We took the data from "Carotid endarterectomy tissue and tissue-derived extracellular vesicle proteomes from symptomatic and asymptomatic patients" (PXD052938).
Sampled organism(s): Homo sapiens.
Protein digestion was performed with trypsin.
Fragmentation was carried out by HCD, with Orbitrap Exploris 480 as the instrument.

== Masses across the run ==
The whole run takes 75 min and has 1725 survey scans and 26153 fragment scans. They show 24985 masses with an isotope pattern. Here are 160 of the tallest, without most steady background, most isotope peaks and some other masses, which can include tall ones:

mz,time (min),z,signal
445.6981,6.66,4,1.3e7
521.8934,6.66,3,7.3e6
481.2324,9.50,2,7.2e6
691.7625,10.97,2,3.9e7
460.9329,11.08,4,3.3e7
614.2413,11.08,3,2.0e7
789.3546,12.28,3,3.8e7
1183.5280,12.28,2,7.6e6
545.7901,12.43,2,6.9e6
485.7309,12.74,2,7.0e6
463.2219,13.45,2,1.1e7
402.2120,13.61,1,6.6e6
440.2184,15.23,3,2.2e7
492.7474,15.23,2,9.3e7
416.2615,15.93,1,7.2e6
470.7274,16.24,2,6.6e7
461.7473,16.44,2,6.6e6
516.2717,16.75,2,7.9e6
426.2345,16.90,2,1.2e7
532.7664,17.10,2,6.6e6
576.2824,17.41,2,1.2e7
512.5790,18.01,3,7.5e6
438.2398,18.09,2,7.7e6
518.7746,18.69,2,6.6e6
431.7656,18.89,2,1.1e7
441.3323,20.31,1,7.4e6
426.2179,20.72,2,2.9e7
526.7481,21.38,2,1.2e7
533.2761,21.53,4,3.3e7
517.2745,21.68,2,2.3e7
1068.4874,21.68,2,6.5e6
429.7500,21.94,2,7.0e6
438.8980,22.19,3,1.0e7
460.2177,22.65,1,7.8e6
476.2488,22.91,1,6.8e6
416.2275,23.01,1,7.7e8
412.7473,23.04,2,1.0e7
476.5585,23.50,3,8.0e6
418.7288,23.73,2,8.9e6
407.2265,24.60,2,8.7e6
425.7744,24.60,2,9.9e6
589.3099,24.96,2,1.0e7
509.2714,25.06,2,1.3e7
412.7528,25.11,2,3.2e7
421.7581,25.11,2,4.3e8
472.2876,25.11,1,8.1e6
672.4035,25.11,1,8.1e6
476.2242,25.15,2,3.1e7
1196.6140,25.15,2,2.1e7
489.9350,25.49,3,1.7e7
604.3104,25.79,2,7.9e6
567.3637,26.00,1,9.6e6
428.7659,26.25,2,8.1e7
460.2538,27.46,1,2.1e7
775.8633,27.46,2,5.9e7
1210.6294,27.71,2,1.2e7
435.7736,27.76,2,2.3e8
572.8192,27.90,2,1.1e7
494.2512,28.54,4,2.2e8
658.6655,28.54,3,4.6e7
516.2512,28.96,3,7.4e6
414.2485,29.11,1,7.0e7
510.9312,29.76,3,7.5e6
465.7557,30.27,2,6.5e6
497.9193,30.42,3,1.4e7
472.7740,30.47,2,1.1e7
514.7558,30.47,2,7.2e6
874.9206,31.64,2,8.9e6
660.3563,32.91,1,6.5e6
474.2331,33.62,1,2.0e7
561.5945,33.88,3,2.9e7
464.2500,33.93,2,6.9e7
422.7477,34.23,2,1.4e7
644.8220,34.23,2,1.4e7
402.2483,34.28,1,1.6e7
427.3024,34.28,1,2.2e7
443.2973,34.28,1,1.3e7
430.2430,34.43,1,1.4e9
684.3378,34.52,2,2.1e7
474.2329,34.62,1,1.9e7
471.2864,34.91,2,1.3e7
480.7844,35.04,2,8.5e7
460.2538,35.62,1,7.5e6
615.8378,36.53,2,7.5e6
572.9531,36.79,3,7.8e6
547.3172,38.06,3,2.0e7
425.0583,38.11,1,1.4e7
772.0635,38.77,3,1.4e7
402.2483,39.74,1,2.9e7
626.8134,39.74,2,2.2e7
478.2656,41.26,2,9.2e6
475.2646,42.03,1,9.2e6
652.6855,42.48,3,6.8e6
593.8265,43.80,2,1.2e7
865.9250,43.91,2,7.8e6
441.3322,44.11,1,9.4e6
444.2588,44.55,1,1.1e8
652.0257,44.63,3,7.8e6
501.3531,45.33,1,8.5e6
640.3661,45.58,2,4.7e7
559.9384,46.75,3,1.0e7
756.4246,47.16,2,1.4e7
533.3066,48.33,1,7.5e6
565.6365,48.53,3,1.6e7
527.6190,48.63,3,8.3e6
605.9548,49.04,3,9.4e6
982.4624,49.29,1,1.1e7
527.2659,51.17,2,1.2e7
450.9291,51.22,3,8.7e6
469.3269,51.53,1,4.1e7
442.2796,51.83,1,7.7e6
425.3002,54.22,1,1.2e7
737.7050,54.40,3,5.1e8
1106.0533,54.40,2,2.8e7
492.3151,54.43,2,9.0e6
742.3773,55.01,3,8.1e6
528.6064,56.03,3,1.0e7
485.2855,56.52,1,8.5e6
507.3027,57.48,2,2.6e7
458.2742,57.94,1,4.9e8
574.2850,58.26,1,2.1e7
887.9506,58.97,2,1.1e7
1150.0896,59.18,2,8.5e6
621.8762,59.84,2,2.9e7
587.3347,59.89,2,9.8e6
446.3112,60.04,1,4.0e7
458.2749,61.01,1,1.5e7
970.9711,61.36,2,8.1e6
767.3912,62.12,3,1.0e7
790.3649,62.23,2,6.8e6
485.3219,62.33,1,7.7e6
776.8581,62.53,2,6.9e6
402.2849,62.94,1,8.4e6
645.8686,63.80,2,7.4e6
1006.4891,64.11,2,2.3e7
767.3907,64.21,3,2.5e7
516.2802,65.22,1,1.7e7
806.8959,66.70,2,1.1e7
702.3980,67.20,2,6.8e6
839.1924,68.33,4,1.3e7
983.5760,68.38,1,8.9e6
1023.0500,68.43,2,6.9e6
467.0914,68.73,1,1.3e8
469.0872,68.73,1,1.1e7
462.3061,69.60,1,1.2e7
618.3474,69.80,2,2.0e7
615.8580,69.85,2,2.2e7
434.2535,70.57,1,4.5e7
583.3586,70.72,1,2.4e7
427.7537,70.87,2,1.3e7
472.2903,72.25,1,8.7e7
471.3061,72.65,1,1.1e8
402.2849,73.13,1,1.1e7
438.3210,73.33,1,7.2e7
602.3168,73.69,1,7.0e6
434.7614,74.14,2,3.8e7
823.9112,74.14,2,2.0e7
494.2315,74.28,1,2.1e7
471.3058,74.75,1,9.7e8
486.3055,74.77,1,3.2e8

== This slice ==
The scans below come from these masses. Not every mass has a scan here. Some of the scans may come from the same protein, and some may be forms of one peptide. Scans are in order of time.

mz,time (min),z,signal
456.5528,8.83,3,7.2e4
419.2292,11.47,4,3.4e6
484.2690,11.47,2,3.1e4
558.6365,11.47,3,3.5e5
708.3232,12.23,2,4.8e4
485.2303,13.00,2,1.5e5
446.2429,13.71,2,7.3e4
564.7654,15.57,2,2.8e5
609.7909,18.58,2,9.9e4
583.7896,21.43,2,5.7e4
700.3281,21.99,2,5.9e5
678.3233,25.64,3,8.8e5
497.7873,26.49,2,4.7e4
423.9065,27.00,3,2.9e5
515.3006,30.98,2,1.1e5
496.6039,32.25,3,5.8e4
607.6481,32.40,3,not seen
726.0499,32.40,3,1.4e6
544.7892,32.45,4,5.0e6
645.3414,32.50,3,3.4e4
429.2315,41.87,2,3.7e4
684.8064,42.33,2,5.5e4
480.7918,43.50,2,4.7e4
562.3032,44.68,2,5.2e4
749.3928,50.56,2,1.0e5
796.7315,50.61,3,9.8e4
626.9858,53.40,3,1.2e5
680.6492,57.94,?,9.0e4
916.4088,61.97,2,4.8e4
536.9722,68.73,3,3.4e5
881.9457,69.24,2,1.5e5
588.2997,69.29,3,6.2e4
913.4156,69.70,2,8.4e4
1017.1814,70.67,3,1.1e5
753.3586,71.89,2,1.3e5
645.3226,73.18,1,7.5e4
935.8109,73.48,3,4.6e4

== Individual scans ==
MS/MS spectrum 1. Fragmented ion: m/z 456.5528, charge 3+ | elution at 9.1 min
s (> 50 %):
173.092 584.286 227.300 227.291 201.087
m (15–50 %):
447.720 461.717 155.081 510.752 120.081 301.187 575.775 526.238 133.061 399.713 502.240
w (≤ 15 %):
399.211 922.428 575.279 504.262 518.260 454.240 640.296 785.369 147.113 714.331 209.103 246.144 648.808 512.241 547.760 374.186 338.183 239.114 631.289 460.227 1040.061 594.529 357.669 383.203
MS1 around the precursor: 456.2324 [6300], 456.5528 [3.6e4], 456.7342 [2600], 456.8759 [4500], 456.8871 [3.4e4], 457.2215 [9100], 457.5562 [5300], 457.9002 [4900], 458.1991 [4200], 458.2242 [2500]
Peptide candidates:
1. AEFTGRHDAHLN (99%)
Peaks accounted for: 173.092 = a(2), 584.286 = y(10)^2+, 201.087 = b(2), 510.752 = y(9)^2+, 120.081 = immonium F, 575.775 = y(10)-NH3^2+, 133.061 = y(1), 502.240 = y(9)-NH3^2+, 575.279 = y(10)-H2O^2+, 454.240 = y(4), 640.296 = y(11)-NH3^2+, 209.103 = int. AH, 246.144 = y(2), 648.808 = y(11)^2+, 460.227 = y(8)^2+, 383.203 = y(3)

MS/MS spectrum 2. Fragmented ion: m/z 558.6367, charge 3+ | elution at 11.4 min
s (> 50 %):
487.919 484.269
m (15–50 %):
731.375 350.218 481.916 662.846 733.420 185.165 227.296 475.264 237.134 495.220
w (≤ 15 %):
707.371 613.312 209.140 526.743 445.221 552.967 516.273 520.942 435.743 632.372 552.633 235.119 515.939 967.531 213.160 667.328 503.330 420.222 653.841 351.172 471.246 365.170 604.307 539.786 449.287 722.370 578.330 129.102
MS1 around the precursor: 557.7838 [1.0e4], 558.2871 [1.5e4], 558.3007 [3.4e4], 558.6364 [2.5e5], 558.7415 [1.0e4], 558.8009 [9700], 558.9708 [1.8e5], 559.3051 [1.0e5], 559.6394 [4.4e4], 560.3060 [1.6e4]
Peptide candidates:
1. LVHVEEPHTETVRK (99%)
Peaks accounted for: 487.919 = y(12)^3+, 484.269 = y(8)^2+, 731.375 = y(12)^2+, 350.218 = b(3), 662.846 = y(11)^2+, 733.420 = y(6), 185.165 = a(2), 475.264 = y(8)-H2O^2+, 237.134 = int. VH, 495.220 = int. HVEE, 707.371 = b(6), 613.312 = y(10)^2+, 209.140 = int. VH-CO, 552.967 = precursor-NH3^3+, 520.942 = y(13)^3+, 435.743 = y(7)^2+, 632.372 = y(5), 552.633 = precursor-H2O^3+, 235.119 = int. PH, 967.531 = y(8), 213.160 = b(2), 503.330 = y(4), 653.841 = y(11)-H2O^2+, 471.246 = b(8)^2+, 604.307 = y(10)-H2O^2+, 539.786 = y(9)-H2O^2+, 449.287 = b(4), 722.370 = y(12)-H2O^2+, 578.330 = b(5), 129.102 = y(1)-H2O

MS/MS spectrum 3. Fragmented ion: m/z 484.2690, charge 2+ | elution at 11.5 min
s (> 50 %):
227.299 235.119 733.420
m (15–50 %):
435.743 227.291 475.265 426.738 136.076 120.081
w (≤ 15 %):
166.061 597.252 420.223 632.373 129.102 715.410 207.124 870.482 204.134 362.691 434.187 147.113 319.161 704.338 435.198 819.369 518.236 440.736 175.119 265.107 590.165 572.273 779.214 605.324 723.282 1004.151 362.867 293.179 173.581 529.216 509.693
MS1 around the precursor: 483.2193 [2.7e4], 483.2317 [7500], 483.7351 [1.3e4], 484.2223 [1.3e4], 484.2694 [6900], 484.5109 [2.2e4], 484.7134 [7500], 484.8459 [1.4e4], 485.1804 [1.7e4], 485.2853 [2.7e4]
Relative to scan 2, this peptide measures about 706.36 Da lighter. The two peak together, so the shorter may have broken off the longer in the ion source. Shared peaks include that scan's y(5), y(6) and y(7)^2+.
Peptide candidates:
1. PHTETVRK (98%)
Peaks accounted for: 235.119 = b(2), 733.420 = y(6), 435.743 = y(7)^2+, 475.265 = precursor-H2O^2+, 426.738 = y(7)-H2O^2+, 632.373 = y(5), 129.102 = y(1)-H2O, 715.410 = y(6)-H2O, 207.124 = a(2), 870.482 = y(7), 147.113 = y(1)

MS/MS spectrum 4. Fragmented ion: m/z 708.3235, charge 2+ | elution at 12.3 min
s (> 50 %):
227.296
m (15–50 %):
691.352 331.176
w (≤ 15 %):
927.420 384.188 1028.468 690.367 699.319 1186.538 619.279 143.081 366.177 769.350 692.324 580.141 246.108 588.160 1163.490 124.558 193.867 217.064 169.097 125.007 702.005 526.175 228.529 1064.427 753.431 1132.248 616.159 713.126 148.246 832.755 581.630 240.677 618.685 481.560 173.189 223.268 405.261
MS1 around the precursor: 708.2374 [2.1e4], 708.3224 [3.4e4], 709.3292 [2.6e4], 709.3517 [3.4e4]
Peptide candidates:
1. AASGTTGTYQEW(+15.99)K (35%)
Peaks accounted for: 331.176 = y(2)-H2O, 927.420 = y(7), 1028.468 = y(8), 699.319 = precursor-H2O^2+, 1186.538 = y(10), 143.081 = b(2), 769.350 = y(5)

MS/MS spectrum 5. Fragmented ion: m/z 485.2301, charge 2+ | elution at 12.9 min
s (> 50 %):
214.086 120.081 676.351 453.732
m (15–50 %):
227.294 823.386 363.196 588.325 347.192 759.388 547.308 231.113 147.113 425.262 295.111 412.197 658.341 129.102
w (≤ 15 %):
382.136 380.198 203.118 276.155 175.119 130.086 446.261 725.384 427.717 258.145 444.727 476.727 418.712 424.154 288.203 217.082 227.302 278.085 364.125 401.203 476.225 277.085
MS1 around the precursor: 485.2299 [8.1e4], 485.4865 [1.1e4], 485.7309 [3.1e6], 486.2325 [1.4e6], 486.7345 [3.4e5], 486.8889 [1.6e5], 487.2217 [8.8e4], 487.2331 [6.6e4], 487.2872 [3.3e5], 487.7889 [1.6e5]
Peptide candidates:
1. DEHYHIR (99%)
Peaks accounted for: 363.196 = y(5)^2+, 588.325 = y(4), 425.262 = y(3), 382.136 = b(3), 175.119 = y(1), 725.384 = y(5), 427.717 = y(6)^2+, 418.712 = y(6)-H2O^2+, 288.203 = y(2), 217.082 = a(2), 364.125 = b(3)-H2O, 476.225 = precursor-H2O^2+

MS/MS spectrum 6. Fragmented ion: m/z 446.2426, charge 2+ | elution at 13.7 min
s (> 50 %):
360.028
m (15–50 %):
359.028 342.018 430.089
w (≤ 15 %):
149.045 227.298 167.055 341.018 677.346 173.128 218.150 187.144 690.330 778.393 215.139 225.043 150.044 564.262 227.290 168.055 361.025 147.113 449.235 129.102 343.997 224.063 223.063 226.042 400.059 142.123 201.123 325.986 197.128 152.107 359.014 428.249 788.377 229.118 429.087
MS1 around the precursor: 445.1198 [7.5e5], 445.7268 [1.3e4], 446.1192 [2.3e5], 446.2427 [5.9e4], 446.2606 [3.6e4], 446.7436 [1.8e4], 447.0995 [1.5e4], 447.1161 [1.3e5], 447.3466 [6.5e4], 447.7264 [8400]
Peptide candidates:
1. LTLDSNTK (90%)
Peaks accounted for: 677.346 = y(6), 187.144 = a(2), 778.393 = y(7), 215.139 = b(2), 564.262 = y(5), 147.113 = y(1), 449.235 = y(4), 129.102 = y(1)-H2O, 197.128 = b(2)-H2O

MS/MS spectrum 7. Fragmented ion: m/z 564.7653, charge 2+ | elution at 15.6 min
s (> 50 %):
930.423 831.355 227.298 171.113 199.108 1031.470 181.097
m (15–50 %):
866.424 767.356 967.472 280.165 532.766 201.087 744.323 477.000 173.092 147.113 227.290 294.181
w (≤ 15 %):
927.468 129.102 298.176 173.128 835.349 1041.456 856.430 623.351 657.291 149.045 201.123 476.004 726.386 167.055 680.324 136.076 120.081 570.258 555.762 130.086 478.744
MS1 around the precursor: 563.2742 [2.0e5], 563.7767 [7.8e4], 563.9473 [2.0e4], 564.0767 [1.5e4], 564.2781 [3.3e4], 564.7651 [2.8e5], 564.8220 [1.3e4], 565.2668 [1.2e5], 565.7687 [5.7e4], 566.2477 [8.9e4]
Peptide candidates:
1. PTVSSSM(+15.99)EFK (99%)
Peaks accounted for: 930.423 = y(8), 831.355 = y(7), 171.113 = a(2), 199.108 = b(2), 1031.470 = y(9), 181.097 = b(2)-H2O, 866.424 = y(8)-CH4SO, 767.356 = y(7)-CH4SO, 967.472 = y(9)-CH4SO, 280.165 = b(3)-H2O, 532.766 = precursor-CH4SO^2+, 744.323 = y(6), 147.113 = y(1), 294.181 = y(2), 129.102 = y(1)-H2O, 298.176 = b(3), 173.128 = int. TV-CO, 835.349 = b(8), 657.291 = y(5), 201.123 = int. TV, 680.324 = y(6)-CH4SO, 120.081 = immonium F, 570.258 = y(4), 555.762 = precursor-H2O^2+, 130.086 = y(1)-NH3

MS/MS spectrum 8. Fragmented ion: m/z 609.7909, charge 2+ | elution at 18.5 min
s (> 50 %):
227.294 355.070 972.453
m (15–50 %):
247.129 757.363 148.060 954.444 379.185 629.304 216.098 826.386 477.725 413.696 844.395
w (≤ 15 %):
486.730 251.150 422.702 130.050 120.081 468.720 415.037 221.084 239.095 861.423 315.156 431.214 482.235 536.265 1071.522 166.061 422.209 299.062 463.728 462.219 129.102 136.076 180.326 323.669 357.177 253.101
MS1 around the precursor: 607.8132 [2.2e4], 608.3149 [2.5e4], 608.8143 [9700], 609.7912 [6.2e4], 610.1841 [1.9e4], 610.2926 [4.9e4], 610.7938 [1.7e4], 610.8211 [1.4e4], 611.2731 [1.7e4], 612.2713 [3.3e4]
Peptide candidates:
1. IHSGSFQSQVE (99%)
Peaks accounted for: 972.453 = b(9), 247.129 = y(2), 757.363 = b(7), 148.060 = y(1), 954.444 = b(9)-H2O, 379.185 = b(7)^2+, 629.304 = b(6), 216.098 = int. QS, 826.386 = b(8)-H2O, 477.725 = b(9)-H2O^2+, 413.696 = b(8)-H2O^2+, 844.395 = b(8), 486.730 = b(9)^2+, 251.150 = b(2), 422.702 = b(8)^2+, 130.050 = y(1)-H2O, 120.081 = immonium F, 315.156 = b(6)^2+, 482.235 = b(5), 536.265 = b(10)^2+, 1071.522 = b(10), 462.219 = y(4), 357.177 = y(3)-H2O

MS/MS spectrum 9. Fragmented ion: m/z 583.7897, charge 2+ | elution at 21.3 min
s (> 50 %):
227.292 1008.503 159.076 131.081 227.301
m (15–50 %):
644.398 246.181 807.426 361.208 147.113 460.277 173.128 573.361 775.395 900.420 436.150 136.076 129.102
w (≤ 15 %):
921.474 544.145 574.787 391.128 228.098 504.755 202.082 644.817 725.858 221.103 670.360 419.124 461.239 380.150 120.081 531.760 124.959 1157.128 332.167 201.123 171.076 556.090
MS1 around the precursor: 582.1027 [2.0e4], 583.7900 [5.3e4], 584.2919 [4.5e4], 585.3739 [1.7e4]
Peptide candidates:
1. SASNM(+31.99)AIVDVK (90%)
Peaks accounted for: 1008.503 = y(9), 159.076 = b(2), 131.081 = a(2), 644.398 = y(6), 246.181 = y(2), 807.426 = y(7), 361.208 = y(3), 147.113 = y(1), 460.277 = y(4), 573.361 = y(5), 436.150 = int. ASNM(+31.99), 129.102 = y(1)-H2O, 921.474 = y(8), 574.787 = precursor-H2O^2+, 228.098 = b(3)-H2O, 504.755 = y(9)^2+, 202.082 = int. SN, 461.239 = y(8)^2+, 531.760 = y(10)-NH3^2+

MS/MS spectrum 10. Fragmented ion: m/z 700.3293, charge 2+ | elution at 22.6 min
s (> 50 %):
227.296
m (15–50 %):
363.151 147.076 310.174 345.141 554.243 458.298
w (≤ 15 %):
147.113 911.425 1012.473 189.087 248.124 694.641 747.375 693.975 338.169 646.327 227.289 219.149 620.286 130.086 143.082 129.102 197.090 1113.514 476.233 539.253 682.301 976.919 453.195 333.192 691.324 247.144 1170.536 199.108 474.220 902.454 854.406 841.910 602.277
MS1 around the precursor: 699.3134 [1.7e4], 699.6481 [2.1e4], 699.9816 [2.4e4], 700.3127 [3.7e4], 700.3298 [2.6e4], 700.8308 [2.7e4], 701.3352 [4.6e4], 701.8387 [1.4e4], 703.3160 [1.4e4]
Peptide candidates:
1. AASGTTGTYQEWK (99%)
Peaks accounted for: 147.113 = y(1), 911.425 = y(7), 1012.473 = y(8), 620.286 = y(11)-H2O^2+, 130.086 = y(1)-NH3, 143.082 = b(2), 129.102 = y(1)-H2O, 1113.514 = y(9), 333.192 = y(2), 691.324 = precursor-H2O^2+, 1170.536 = y(10), 854.406 = y(6)

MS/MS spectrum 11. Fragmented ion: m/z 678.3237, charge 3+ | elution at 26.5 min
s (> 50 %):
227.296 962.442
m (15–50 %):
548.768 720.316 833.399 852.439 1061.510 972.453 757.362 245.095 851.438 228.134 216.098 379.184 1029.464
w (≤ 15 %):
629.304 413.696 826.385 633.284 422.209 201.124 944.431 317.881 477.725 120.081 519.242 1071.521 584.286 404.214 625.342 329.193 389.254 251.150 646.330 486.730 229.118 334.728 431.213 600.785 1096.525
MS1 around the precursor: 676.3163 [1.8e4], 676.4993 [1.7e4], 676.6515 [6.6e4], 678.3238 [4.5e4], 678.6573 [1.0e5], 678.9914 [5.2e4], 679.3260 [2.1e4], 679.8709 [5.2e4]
Compared with scan 8, this peptide measures about 814.38 Da heavier. Shared peaks include scan 8's b(2), b(6), b(7), b(7)^2+, b(9), b(9)^2+ and b(10). Shifted by that mass: that scan's y(1) to 962.442 (y(8) here), y(2) to 1061.510 (y(9) here).
Peptide candidates:
1. IHSGSFQSQVELSNDQEK (99%)
Peaks accounted for: 962.442 = y(8), 720.316 = y(6), 833.399 = y(7), 1061.510 = y(9), 972.453 = b(9), 757.362 = b(7), 228.134 = int. QV, 216.098 = int. QS, 379.184 = b(7)^2+, 629.304 = b(6), 413.696 = b(8)-H2O^2+, 826.385 = b(8)-H2O, 633.284 = y(5), 201.124 = int. LS, 944.431 = y(8)-H2O, 477.725 = b(9)-H2O^2+, 120.081 = immonium F, 519.242 = y(4), 1071.521 = b(10), 404.214 = y(3), 251.150 = b(2), 486.730 = b(9)^2+, 229.118 = int. VE, 600.785 = b(11)^2+

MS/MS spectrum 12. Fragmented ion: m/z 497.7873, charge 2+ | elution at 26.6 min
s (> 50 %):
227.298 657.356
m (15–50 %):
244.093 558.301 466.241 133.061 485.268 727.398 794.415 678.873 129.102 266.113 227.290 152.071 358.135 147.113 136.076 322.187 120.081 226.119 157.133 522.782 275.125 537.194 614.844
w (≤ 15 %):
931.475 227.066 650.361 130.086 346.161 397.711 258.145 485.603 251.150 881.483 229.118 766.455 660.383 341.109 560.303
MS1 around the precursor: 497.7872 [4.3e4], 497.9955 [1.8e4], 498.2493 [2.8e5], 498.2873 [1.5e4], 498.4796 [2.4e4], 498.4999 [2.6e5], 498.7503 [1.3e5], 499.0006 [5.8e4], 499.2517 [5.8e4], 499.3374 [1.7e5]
Peptide candidates:
1. IDIQHLAGK (60%)
Peaks accounted for: 129.102 = y(1)-H2O, 147.113 = y(1), 130.086 = y(1)-NH3, 258.145 = y(3)-NH3, 881.483 = y(8), 229.118 = b(2), 766.455 = y(7)

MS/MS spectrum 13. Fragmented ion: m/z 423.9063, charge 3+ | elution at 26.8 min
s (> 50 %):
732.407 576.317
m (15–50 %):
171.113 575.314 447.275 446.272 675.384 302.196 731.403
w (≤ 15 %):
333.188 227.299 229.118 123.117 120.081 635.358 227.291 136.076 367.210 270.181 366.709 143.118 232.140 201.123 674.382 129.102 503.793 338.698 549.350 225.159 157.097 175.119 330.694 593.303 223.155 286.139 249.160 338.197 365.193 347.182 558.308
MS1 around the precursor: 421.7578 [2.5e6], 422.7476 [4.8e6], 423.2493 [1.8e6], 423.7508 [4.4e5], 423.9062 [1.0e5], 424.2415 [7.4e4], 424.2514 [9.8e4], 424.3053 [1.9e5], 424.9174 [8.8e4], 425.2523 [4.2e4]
Peptide candidates:
1. HINIDQFVRK (90%)
Peaks accounted for: 120.081 = immonium F, 635.358 = precursor^2+, 129.102 = y(1)-H2O, 549.350 = y(4), 330.694 = y(5)-NH3^2+, 593.303 = b(5), 223.155 = a(2), 365.193 = b(3), 347.182 = b(3)-H2O, 558.308 = y(9)-NH3^2+

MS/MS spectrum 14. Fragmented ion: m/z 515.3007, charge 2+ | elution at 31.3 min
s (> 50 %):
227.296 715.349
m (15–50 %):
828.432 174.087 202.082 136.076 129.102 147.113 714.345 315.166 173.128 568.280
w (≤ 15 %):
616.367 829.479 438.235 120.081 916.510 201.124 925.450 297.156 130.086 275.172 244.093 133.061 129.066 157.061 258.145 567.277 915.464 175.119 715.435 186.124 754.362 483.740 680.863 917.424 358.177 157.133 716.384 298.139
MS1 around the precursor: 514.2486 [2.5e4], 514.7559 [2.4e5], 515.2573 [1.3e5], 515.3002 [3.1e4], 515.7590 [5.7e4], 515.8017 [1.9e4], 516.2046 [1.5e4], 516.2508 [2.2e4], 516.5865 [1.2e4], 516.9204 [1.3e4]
Peptide candidates:
1. LSNVLQ(+0.98)QVK (55%)
2. LSNVLQQ(+0.98)VK (40%)
The peaks do not settle the modification site.
Peaks accounted for (top candidate): 129.102 = y(1)-H2O, 147.113 = y(1), 315.166 = b(3), 173.128 = a(2), 616.367 = y(5), 829.479 = y(7), 916.510 = y(8), 201.124 = b(2), 297.156 = b(3)-H2O, 130.086 = y(1)-NH3, 715.435 = y(6), 298.139 = b(3)-NH3

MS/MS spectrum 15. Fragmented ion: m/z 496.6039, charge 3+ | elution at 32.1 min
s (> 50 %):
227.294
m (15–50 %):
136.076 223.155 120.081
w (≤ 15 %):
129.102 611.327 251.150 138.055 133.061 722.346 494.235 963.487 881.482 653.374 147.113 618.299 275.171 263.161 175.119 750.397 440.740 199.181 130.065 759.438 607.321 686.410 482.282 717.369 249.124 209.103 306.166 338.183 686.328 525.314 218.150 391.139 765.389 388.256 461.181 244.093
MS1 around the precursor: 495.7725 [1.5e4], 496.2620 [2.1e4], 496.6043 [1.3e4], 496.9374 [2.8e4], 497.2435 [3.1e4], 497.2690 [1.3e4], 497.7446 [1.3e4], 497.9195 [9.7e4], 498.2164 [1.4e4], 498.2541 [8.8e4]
Peptide candidates:
1. HIQN(+0.98)IDIQHLAGK (70%)
2. HIQ(+0.98)NIDIQHLAGK (25%)
The peaks do not settle the modification site.
Peaks accounted for (top candidate): 223.155 = a(2), 129.102 = y(1)-H2O, 251.150 = b(2), 722.346 = b(6), 494.235 = b(4), 963.487 = b(8), 881.482 = y(8), 653.374 = y(6), 147.113 = y(1), 275.171 = y(3), 263.161 = y(5)^2+, 607.321 = b(5), 525.314 = y(5), 388.256 = y(4)

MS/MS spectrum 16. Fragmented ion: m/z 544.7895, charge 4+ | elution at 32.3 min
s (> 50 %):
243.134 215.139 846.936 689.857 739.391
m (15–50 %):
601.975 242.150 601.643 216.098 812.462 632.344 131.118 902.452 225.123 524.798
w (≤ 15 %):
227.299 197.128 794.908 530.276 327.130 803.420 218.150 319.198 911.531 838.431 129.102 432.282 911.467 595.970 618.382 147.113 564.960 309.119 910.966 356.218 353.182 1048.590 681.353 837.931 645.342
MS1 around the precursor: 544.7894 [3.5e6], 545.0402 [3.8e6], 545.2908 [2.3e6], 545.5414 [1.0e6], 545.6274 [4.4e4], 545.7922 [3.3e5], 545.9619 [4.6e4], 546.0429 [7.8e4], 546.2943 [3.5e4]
Peptide candidates:
1. LEIQSQVDSQHVGHSVLTAK (99%)
Peaks accounted for: 243.134 = b(2), 215.139 = a(2), 846.936 = y(16)^2+, 689.857 = y(13)^2+, 739.391 = y(14)^2+, 242.150 = int. IQ, 216.098 = int. QS, 812.462 = y(8), 632.344 = y(12)^2+, 902.452 = y(17)-NH3^2+, 225.123 = b(2)-H2O, 524.798 = y(10)^2+, 794.908 = y(15)-NH3^2+, 803.420 = y(15)^2+, 218.150 = y(2), 319.198 = y(3), 911.531 = y(9), 838.431 = y(16)-NH3^2+, 129.102 = y(1)-H2O, 432.282 = y(4), 911.467 = y(17)^2+ iso1, 618.382 = y(6), 147.113 = y(1), 564.960 = y(16)^3+, 910.966 = y(17)^2+, 356.218 = b(3), 1048.590 = y(10), 681.353 = b(6)-H2O, 837.931 = y(16)-H2O^2+, 645.342 = y(18)^3+

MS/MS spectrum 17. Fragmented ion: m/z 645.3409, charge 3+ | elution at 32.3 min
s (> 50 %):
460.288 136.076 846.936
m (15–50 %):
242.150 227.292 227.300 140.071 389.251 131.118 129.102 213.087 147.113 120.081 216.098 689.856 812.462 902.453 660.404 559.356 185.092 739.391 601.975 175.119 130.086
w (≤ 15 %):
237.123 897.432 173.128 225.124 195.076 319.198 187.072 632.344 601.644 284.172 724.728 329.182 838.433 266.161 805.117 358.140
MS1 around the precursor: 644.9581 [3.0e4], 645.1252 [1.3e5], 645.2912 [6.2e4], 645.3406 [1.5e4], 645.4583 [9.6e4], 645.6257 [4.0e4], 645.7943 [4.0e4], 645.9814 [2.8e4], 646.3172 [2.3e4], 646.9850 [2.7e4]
Compared with scan 16, this peptide measures about 242.13 Da lighter. The peaks in common include scan 16's y(1), y(3), y(8), y(12)^2+, y(13)^2+, y(14)^2+ and y(16)^2+.
Peptide candidates:
1. IQSQVDSQHVGHSVLTAK (90%)
Peaks accounted for: 846.936 = y(16)^2+, 242.150 = b(2), 129.102 = y(1)-H2O, 147.113 = y(1), 689.856 = y(13)^2+, 812.462 = y(8), 902.453 = y(17)-NH3^2+, 739.391 = y(14)^2+, 130.086 = y(1)-NH3, 225.124 = b(2)-NH3, 319.198 = y(3), 632.344 = y(12)^2+, 329.182 = b(3)

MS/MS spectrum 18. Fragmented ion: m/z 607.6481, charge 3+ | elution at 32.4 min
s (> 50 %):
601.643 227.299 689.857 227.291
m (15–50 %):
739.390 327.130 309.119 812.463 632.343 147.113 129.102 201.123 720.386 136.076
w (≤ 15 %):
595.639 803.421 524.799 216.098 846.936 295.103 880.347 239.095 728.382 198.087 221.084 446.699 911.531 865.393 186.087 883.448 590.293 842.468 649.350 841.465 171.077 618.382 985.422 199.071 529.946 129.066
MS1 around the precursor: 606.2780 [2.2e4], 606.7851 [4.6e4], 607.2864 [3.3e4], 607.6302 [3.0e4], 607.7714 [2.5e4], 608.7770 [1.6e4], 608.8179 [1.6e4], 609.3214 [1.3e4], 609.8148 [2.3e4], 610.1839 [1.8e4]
Compared with scan 17, the neutral mass is about 113.08 Da lighter. The peaks in common include scan 17's y(1), y(8), y(12)^2+, y(13)^2+, y(14)^2+ and y(16)^2+. Shifted by that mass: scan 17's b(3) to 216.098 (b(2) here).
Peptide candidates:
1. QSQVDSQHVGHSVLTAK (99%)
Peaks accounted for: 601.643 = precursor-H2O^3+, 689.857 = y(13)^2+, 739.390 = y(14)^2+, 327.130 = b(3)-NH3, 812.463 = y(8), 632.343 = y(12)^2+, 147.113 = y(1), 129.102 = y(1)-H2O, 201.123 = y(2)-NH3, 803.421 = y(15)^2+, 524.799 = y(10)^2+, 216.098 = b(2), 846.936 = y(16)^2+, 198.087 = b(2)-H2O, 446.699 = b(8)-H2O^2+, 911.531 = y(9), 618.382 = y(6), 199.071 = b(2)-NH3

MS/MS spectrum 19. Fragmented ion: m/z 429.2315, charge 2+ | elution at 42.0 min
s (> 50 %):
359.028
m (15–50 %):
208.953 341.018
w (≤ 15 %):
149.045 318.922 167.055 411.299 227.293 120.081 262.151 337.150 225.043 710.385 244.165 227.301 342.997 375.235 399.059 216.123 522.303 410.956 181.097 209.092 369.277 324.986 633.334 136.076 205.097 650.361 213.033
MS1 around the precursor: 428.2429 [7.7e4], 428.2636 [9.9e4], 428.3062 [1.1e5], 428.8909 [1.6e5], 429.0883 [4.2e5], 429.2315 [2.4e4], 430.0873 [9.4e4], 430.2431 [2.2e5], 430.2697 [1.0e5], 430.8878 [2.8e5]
Peptide candidates:
1. FGYVFPK (50%)
Peaks accounted for: 120.081 = immonium F, 710.385 = y(6), 244.165 = y(2), 136.076 = immonium Y, 205.097 = b(2)

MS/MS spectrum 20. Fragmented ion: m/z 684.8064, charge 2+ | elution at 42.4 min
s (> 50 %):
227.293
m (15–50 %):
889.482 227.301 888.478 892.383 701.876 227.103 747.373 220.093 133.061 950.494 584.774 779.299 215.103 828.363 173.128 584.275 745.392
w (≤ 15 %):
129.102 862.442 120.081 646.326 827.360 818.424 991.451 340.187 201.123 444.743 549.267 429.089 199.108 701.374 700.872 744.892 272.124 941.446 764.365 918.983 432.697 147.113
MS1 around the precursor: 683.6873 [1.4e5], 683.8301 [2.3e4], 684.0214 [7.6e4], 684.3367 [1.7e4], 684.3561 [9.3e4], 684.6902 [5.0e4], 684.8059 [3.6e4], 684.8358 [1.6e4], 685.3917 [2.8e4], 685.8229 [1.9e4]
Peptide candidates:
1. DFHSEYIVSASN (85%)
Peaks accounted for: 892.383 = b(7), 220.093 = y(2), 133.061 = y(1), 779.299 = b(6), 120.081 = immonium F, 991.451 = b(8)

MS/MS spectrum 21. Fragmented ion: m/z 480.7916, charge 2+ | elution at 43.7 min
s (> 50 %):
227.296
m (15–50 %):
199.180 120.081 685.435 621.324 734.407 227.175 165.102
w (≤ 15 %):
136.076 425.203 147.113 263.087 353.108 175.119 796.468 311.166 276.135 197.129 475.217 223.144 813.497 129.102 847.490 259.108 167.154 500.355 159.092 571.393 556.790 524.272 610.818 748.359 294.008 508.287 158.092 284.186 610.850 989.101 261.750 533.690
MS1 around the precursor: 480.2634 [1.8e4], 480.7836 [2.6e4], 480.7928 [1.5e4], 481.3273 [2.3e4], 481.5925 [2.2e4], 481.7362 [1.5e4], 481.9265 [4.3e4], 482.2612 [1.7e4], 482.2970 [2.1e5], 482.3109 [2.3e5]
Peptide candidates:
1. IILPVYDK (99%)
Peaks accounted for: 199.180 = a(2), 621.324 = y(5), 734.407 = y(6), 227.175 = b(2), 136.076 = immonium Y, 425.203 = y(3), 147.113 = y(1), 796.468 = b(7)-H2O, 311.166 = y(5)^2+, 475.217 = int. PVYD, 129.102 = y(1)-H2O, 847.490 = y(7), 524.272 = y(4)

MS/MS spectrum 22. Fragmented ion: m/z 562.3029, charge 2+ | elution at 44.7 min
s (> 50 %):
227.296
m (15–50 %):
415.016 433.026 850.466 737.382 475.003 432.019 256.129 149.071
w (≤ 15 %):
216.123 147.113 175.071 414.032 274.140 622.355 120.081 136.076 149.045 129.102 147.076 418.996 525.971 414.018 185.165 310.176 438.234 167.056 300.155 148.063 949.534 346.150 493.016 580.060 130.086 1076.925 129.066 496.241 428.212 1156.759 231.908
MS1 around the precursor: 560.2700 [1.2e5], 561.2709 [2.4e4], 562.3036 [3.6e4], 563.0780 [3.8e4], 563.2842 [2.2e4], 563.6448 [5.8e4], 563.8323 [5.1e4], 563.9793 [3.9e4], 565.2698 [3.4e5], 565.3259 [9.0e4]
Peptide candidates:
1. SSVIDALQYK (99%)
Peaks accounted for: 850.466 = y(7), 737.382 = y(6), 256.129 = b(3)-H2O, 147.113 = y(1), 175.071 = b(2), 274.140 = b(3), 622.355 = y(5), 136.076 = immonium Y, 129.102 = y(1)-H2O, 147.076 = a(2), 310.176 = y(2), 438.234 = y(3), 300.155 = int. IDA, 949.534 = y(8), 130.086 = y(1)-NH3, 428.212 = int. DALQ

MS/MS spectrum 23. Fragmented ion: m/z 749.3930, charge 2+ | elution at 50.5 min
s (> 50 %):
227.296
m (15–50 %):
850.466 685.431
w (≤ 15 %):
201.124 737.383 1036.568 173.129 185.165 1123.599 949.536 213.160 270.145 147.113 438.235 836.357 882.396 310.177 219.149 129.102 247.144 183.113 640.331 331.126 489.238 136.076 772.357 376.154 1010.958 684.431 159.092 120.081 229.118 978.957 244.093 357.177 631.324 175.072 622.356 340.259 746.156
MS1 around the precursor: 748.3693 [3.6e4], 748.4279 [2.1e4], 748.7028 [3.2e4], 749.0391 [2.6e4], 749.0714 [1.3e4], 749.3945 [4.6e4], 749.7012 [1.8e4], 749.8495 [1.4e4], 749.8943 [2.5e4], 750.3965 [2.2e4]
Compared with scan 22, this peptide measures about 374.18 Da heavier. The peaks in common include that scan's y(1), y(2), y(3), y(5), y(6), y(7) and y(8).
Peptide candidates:
1. LSSSSSVIDALQYK (99%)
Peaks accounted for: 850.466 = y(7), 201.124 = b(2), 737.383 = y(6), 1036.568 = y(9), 173.129 = a(2), 1123.599 = y(10), 949.536 = y(8), 270.145 = b(3)-H2O, 147.113 = y(1), 438.235 = y(3), 310.177 = y(2), 129.102 = y(1)-H2O, 183.113 = b(2)-H2O, 640.331 = y(12)-H2O^2+, 136.076 = immonium Y, 357.177 = b(4)-H2O, 622.356 = y(5)

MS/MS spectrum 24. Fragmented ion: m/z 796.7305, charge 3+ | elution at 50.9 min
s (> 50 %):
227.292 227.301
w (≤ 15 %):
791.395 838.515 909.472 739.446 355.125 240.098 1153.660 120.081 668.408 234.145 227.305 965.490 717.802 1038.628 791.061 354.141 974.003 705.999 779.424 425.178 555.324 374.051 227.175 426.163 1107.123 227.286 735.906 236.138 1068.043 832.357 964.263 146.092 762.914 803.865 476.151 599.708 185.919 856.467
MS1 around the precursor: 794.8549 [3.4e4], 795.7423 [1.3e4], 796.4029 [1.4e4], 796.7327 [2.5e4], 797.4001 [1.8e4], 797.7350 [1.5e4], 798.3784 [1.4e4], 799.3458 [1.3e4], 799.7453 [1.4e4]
Peptide candidates:
1. QQN(+0.98)AQGGFSSTQDTVVALHALSK (60%)
2. QQ(+0.98)NAQGGFSSTQDTVVALHALSK (20%)
3. Q(+0.98)QNAQGGFSSTQDTVVALHALSK (5%)
The peaks do not settle the modification site.
Peaks accounted for (top candidate): 791.395 = precursor-NH3^3+ iso1, 838.515 = y(8), 909.472 = y(18)^2+, 739.446 = y(7), 355.125 = b(3)-NH3, 240.098 = b(2)-NH3, 1153.660 = y(11), 120.081 = immonium F, 668.408 = y(6), 234.145 = y(2), 1038.628 = y(10), 791.061 = precursor-NH3^3+, 354.141 = b(3)-H2O, 425.178 = b(4)-H2O, 555.324 = y(5), 426.163 = b(4)-NH3, 832.357 = b(8)

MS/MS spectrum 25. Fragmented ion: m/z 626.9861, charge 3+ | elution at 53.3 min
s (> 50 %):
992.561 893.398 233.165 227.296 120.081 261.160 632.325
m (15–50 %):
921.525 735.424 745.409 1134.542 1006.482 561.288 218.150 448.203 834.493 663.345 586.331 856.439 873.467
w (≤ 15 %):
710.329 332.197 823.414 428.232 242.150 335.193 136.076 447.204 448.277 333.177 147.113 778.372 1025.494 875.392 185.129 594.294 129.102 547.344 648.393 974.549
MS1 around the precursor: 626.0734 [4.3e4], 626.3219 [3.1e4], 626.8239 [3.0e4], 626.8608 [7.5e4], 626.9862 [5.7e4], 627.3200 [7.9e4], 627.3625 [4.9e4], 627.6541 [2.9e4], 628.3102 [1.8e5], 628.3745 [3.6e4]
Peptide candidates:
1. YRITEN(+0.98)DIQIALDDAK (99%)
Peaks accounted for: 893.398 = b(7), 632.325 = y(6), 745.409 = y(7), 1134.542 = b(9), 1006.482 = b(8), 561.288 = y(5), 218.150 = y(2), 448.203 = y(4), 663.345 = b(5), 856.439 = y(8)-NH3, 873.467 = y(8), 428.232 = y(8)-H2O^2+, 136.076 = immonium Y, 447.204 = b(7)^2+, 333.177 = y(3), 147.113 = y(1), 778.372 = b(6), 875.392 = b(7)-H2O, 129.102 = y(1)-H2O

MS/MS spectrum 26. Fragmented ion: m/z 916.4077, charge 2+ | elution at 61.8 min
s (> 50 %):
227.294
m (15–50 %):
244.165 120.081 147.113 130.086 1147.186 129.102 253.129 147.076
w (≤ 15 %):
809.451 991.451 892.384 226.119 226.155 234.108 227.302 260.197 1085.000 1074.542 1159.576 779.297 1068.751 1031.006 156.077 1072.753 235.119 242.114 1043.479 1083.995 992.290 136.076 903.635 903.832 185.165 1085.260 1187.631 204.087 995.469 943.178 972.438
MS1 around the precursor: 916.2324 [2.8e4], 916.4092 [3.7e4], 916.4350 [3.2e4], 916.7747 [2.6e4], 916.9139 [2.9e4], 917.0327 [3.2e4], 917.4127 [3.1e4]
Compared with scan 20, the neutral mass is about 463.20 Da heavier. Shared peaks include that scan's b(6), b(7) and b(8).
Peptide candidates:
1. DFHSEYIVSASNFTSQ (85%)
Peaks accounted for: 120.081 = immonium F, 147.076 = y(1), 991.451 = b(8), 892.384 = b(7), 234.108 = y(2), 779.297 = b(6), 136.076 = immonium Y

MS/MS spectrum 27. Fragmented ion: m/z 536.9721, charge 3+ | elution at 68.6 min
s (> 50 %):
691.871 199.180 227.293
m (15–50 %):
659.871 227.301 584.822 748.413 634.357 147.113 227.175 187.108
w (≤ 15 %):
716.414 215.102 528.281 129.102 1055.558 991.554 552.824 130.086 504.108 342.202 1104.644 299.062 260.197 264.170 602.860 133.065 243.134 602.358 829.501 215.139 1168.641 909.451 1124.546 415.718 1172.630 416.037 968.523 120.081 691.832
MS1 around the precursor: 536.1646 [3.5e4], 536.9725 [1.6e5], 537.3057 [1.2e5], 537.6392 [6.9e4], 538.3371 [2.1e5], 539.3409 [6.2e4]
Peptide candidates:
1. LIDVISM(+15.99)YRELLK (99%)
Peaks accounted for: 691.871 = y(11)^2+, 199.180 = a(2), 659.871 = y(11)-CH4SO^2+, 584.822 = y(9)^2+, 748.413 = y(12)^2+, 634.357 = y(10)^2+, 147.113 = y(1), 227.175 = b(2), 187.108 = int. DV-CO, 716.414 = y(12)-CH4SO^2+, 215.102 = int. DV, 528.281 = y(8)^2+, 129.102 = y(1)-H2O, 1055.558 = y(8), 991.554 = y(8)-CH4SO, 552.824 = y(9)-CH4SO^2+, 130.086 = y(1)-NH3, 342.202 = b(3), 1104.644 = y(9)-CH4SO, 260.197 = y(2), 602.860 = y(10)-CH4SO^2+ iso1, 243.134 = int. EL, 602.358 = y(10)-CH4SO^2+, 215.139 = int. EL-CO, 1168.641 = y(9), 1172.630 = b(10)-CH4SO, 968.523 = y(7)

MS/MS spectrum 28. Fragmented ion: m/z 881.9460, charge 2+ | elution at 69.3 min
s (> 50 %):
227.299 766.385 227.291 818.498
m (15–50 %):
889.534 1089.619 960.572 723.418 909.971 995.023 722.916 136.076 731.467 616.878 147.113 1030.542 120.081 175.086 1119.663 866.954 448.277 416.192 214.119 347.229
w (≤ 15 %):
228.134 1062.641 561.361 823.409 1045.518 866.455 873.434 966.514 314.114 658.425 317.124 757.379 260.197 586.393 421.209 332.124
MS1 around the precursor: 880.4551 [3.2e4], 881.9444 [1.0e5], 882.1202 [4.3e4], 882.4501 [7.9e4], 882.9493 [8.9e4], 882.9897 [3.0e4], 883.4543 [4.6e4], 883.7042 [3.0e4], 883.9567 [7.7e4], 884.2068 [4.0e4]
Peptide candidates:
1. VNW(+15.99)EEEAASGLLTSLK (90%)
Peaks accounted for: 766.385 = y(14)-H2O^2+, 818.498 = y(8), 889.534 = y(9), 1089.619 = y(11), 960.572 = y(10), 731.467 = y(7), 147.113 = y(1), 448.277 = y(4), 416.192 = b(3), 214.119 = b(2), 347.229 = y(3), 561.361 = y(5), 823.409 = y(15)-H2O^2+, 873.434 = precursor-NH3^2+, 314.114 = int. W(+15.99)E-H2O, 317.124 = int. NW(+15.99), 260.197 = y(2), 332.124 = int. W(+15.99)E

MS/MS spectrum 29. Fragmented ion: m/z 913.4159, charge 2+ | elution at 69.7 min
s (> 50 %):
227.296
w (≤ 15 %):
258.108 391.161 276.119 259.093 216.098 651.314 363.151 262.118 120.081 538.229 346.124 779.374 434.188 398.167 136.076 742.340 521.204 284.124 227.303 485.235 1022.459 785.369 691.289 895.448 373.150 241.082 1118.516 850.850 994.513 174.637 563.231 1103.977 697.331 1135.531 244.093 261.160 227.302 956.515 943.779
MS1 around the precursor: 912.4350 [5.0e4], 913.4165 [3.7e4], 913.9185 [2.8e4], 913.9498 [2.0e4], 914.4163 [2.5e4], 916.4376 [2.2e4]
Peptide candidates:
1. FNEFIQNELQEASQE (99%)
Peaks accounted for: 258.108 = y(2)-H2O, 391.161 = b(3), 276.119 = y(2), 259.093 = y(2)-NH3, 651.314 = b(5), 363.151 = y(3), 262.118 = b(2), 120.081 = immonium F, 538.229 = b(4), 346.124 = y(3)-NH3, 779.374 = b(6), 434.188 = y(4), 521.204 = b(4)-NH3, 485.235 = int. IQNE, 1022.459 = b(8), 691.289 = y(6), 373.150 = b(3)-H2O, 1118.516 = b(9)-NH3, 563.231 = y(5)

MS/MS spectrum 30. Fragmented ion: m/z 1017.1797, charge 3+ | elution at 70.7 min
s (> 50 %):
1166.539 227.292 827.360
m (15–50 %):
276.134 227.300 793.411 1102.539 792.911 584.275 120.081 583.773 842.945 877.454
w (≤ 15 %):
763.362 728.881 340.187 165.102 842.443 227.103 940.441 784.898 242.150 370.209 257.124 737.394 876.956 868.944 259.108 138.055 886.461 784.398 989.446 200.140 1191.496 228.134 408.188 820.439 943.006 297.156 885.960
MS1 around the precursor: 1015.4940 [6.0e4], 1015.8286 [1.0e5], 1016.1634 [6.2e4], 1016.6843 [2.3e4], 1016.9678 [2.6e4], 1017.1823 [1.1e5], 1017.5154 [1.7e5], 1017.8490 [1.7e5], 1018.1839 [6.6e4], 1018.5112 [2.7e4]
Peptide candidates:
1. FQVDN(+0.98)NNRLLLQQVSLPELP(+15.99)GEYSMK (40%)
2. FQVDNNN(+0.98)RLLLQQVSLPELPGEYSM(+15.99)K (20%)
3. FQVDN(+0.98)NNRLLLQQVSLPELPGEYSM(+15.99)K (15%)
4. FQVDNN(+0.98)NRLLLQQVSLPELPGEYSM(+15.99)K (10%)
The peaks do not settle the modification site.
Peaks accounted for (top candidate): 1166.539 = y(10), 827.360 = y(7), 276.134 = b(2), 793.411 = b(13)^2+ iso1, 792.911 = b(13)^2+, 584.275 = y(10)^2+ iso1, 120.081 = immonium F, 583.773 = y(10)^2+, 842.945 = b(14)^2+ iso1, 877.454 = b(15)-NH3^2+, 728.881 = b(12)^2+, 340.187 = int. LPE, 842.443 = b(14)^2+, 227.103 = int. PE, 940.441 = y(8), 784.898 = b(13)-NH3^2+ iso1, 242.150 = int. LQ, 370.209 = int. LQQ, 257.124 = int. QQ, 876.956 = b(15)-H2O^2+, 259.108 = b(2)-NH3, 886.461 = b(15)^2+ iso1, 784.398 = b(13)-NH3^2+, 989.446 = b(8), 200.140 = int. QV-CO, 228.134 = int. QV, 885.960 = b(15)^2+

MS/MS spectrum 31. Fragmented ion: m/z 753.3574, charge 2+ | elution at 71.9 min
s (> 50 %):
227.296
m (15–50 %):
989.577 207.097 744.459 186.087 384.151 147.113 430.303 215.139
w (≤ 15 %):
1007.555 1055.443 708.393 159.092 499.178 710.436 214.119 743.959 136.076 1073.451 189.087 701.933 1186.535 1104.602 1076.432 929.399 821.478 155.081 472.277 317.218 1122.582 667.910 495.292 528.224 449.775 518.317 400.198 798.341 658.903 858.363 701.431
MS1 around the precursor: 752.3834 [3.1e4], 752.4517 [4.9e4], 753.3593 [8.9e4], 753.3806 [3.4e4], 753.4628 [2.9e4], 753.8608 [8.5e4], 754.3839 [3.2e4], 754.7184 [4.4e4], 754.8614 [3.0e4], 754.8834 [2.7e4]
Peptide candidates:
1. VNWEEEAASGLLTS (99%)
Peaks accounted for: 207.097 = y(2), 1055.443 = b(10)-H2O, 159.092 = immonium W, 214.119 = b(2), 1073.451 = b(10), 189.087 = y(2)-H2O, 1186.535 = b(11), 929.399 = b(8), 472.277 = y(5)-H2O, 400.198 = b(3), 858.363 = b(7)

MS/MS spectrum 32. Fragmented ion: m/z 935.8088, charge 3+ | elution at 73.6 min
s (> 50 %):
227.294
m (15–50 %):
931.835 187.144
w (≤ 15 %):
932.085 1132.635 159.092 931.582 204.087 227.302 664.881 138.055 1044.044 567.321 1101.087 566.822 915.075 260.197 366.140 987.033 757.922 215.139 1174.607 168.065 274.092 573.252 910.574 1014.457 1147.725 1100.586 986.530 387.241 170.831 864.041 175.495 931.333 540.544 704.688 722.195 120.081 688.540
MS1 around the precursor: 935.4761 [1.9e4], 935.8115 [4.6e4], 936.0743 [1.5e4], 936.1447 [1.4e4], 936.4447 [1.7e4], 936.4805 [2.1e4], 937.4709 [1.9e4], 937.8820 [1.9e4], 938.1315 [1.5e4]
Peptide candidates:
1. TIDQM(+15.99)LN(+0.98)SELQWPVPDIYLRDLK selected as M+1 (75%)
2. TIDQM(+15.99)LNSELQ(+0.98)WPVPDIYLRDLK selected as M+1 (10%)
Peaks accounted for (top candidate): 187.144 = a(2), 1132.635 = y(9), 159.092 = immonium W, 664.881 = y(11)^2+, 1044.044 = y(17)^2+, 567.321 = y(9)^2+ iso1, 1101.087 = y(18)^2+ iso1, 566.822 = y(9)^2+, 260.197 = y(2), 987.033 = y(16)^2+ iso1, 757.922 = y(12)^2+, 215.139 = b(2), 1100.586 = y(18)^2+, 986.530 = y(16)^2+

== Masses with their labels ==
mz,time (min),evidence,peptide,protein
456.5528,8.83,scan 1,AEFTGRHDAHLN,APOB
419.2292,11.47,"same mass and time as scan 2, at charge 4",LVHVEEPHTETVRK,A2M
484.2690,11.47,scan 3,PHTETVRK,A2M
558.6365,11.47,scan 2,LVHVEEPHTETVRK,A2M
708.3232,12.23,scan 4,AASGTTGTYQEW(+15.99)K (only a guess),"APOB, if the peptide is right"
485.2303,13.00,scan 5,DEHYHIR,APOB
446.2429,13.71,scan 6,LTLDSNTK,APOB
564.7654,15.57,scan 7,PTVSSSM(+15.99)EFK,APOB
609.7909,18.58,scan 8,IHSGSFQSQVE,APOB
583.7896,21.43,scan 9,SASNM(+31.99)AIVDVK,A2M
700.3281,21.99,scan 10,AASGTTGTYQEWK,APOB
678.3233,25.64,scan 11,IHSGSFQSQVELSNDQEK,APOB
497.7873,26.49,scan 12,IDIQHLAGK (uncertain),"APOB, if the peptide is right"
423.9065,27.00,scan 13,HINIDQFVRK,APOB
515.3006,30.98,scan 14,LSNVLQ(+0.98)QVK (site uncertain),APOB
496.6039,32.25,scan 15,HIQN(+0.98)IDIQHLAGK (site uncertain),APOB
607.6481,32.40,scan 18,QSQVDSQHVGHSVLTAK,APOB
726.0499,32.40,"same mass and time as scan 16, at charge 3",LEIQSQVDSQHVGHSVLTAK,APOB
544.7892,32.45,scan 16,LEIQSQVDSQHVGHSVLTAK,APOB
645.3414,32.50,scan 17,IQSQVDSQHVGHSVLTAK,APOB
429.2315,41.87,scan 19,FGYVFPK (only a guess),"APOB, if the peptide is right"
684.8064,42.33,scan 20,DFHSEYIVSASN,APOB
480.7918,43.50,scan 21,IILPVYDK,APOB
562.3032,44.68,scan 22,SSVIDALQYK,APOB
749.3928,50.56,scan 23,LSSSSSVIDALQYK,APOB
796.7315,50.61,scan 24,QQN(+0.98)AQGGFSSTQDTVVALHALSK (site uncertain),A2M
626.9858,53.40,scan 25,YRITEN(+0.98)DIQIALDDAK,APOB
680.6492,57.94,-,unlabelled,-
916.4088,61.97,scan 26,DFHSEYIVSASNFTSQ,APOB
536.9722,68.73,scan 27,LIDVISM(+15.99)YRELLK,APOB
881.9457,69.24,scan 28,VNW(+15.99)EEEAASGLLTSLK,APOB
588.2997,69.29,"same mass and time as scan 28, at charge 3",VNW(+15.99)EEEAASGLLTSLK,APOB
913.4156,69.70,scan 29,FNEFIQNELQEASQE,APOB
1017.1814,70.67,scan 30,FQVDN(+0.98)NNRLLLQQVSLPELP(+15.99)GEYSMK (site uncertain),A2M
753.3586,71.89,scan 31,VNWEEEAASGLLTS,APOB
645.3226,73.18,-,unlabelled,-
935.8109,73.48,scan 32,TIDQM(+15.99)LN(+0.98)SELQWPVPDIYLRDLK selected as M+1 (uncertain),"APOB, if the peptide is right"

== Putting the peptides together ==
- Scans 1, 5, 6, 7, 8, 10, 11, 13, 14, 15, 16, 17, 18, 20, 21, 22, 23, 25, 26, 27, 28, 29 and 31: 23 peptides of Apolipoprotein B-100 (APOB, P04114). These scans cover residues 2101-2110, 2149-2164, 2213-2219, 2272-2284, 2377-2385, 2881-2888, 2986-3005, 3015-3026, 3367-3380, 3452-3461, 3639-3656, 3675-3682, 4056-4071, 4133-4145, 4262-4274, 4359-4373 and 4420-4435 of its 4563 residues. Scans 4, 12, 19 and 32 may belong here too.
- Scans 2, 3, 9, 24 and 30: 5 peptides of Alpha-2-macroglobulin (A2M, P01023). These scans cover residues 720-733, 1241-1263, 1290-1315 and 1374-1384 of its 1474 residues.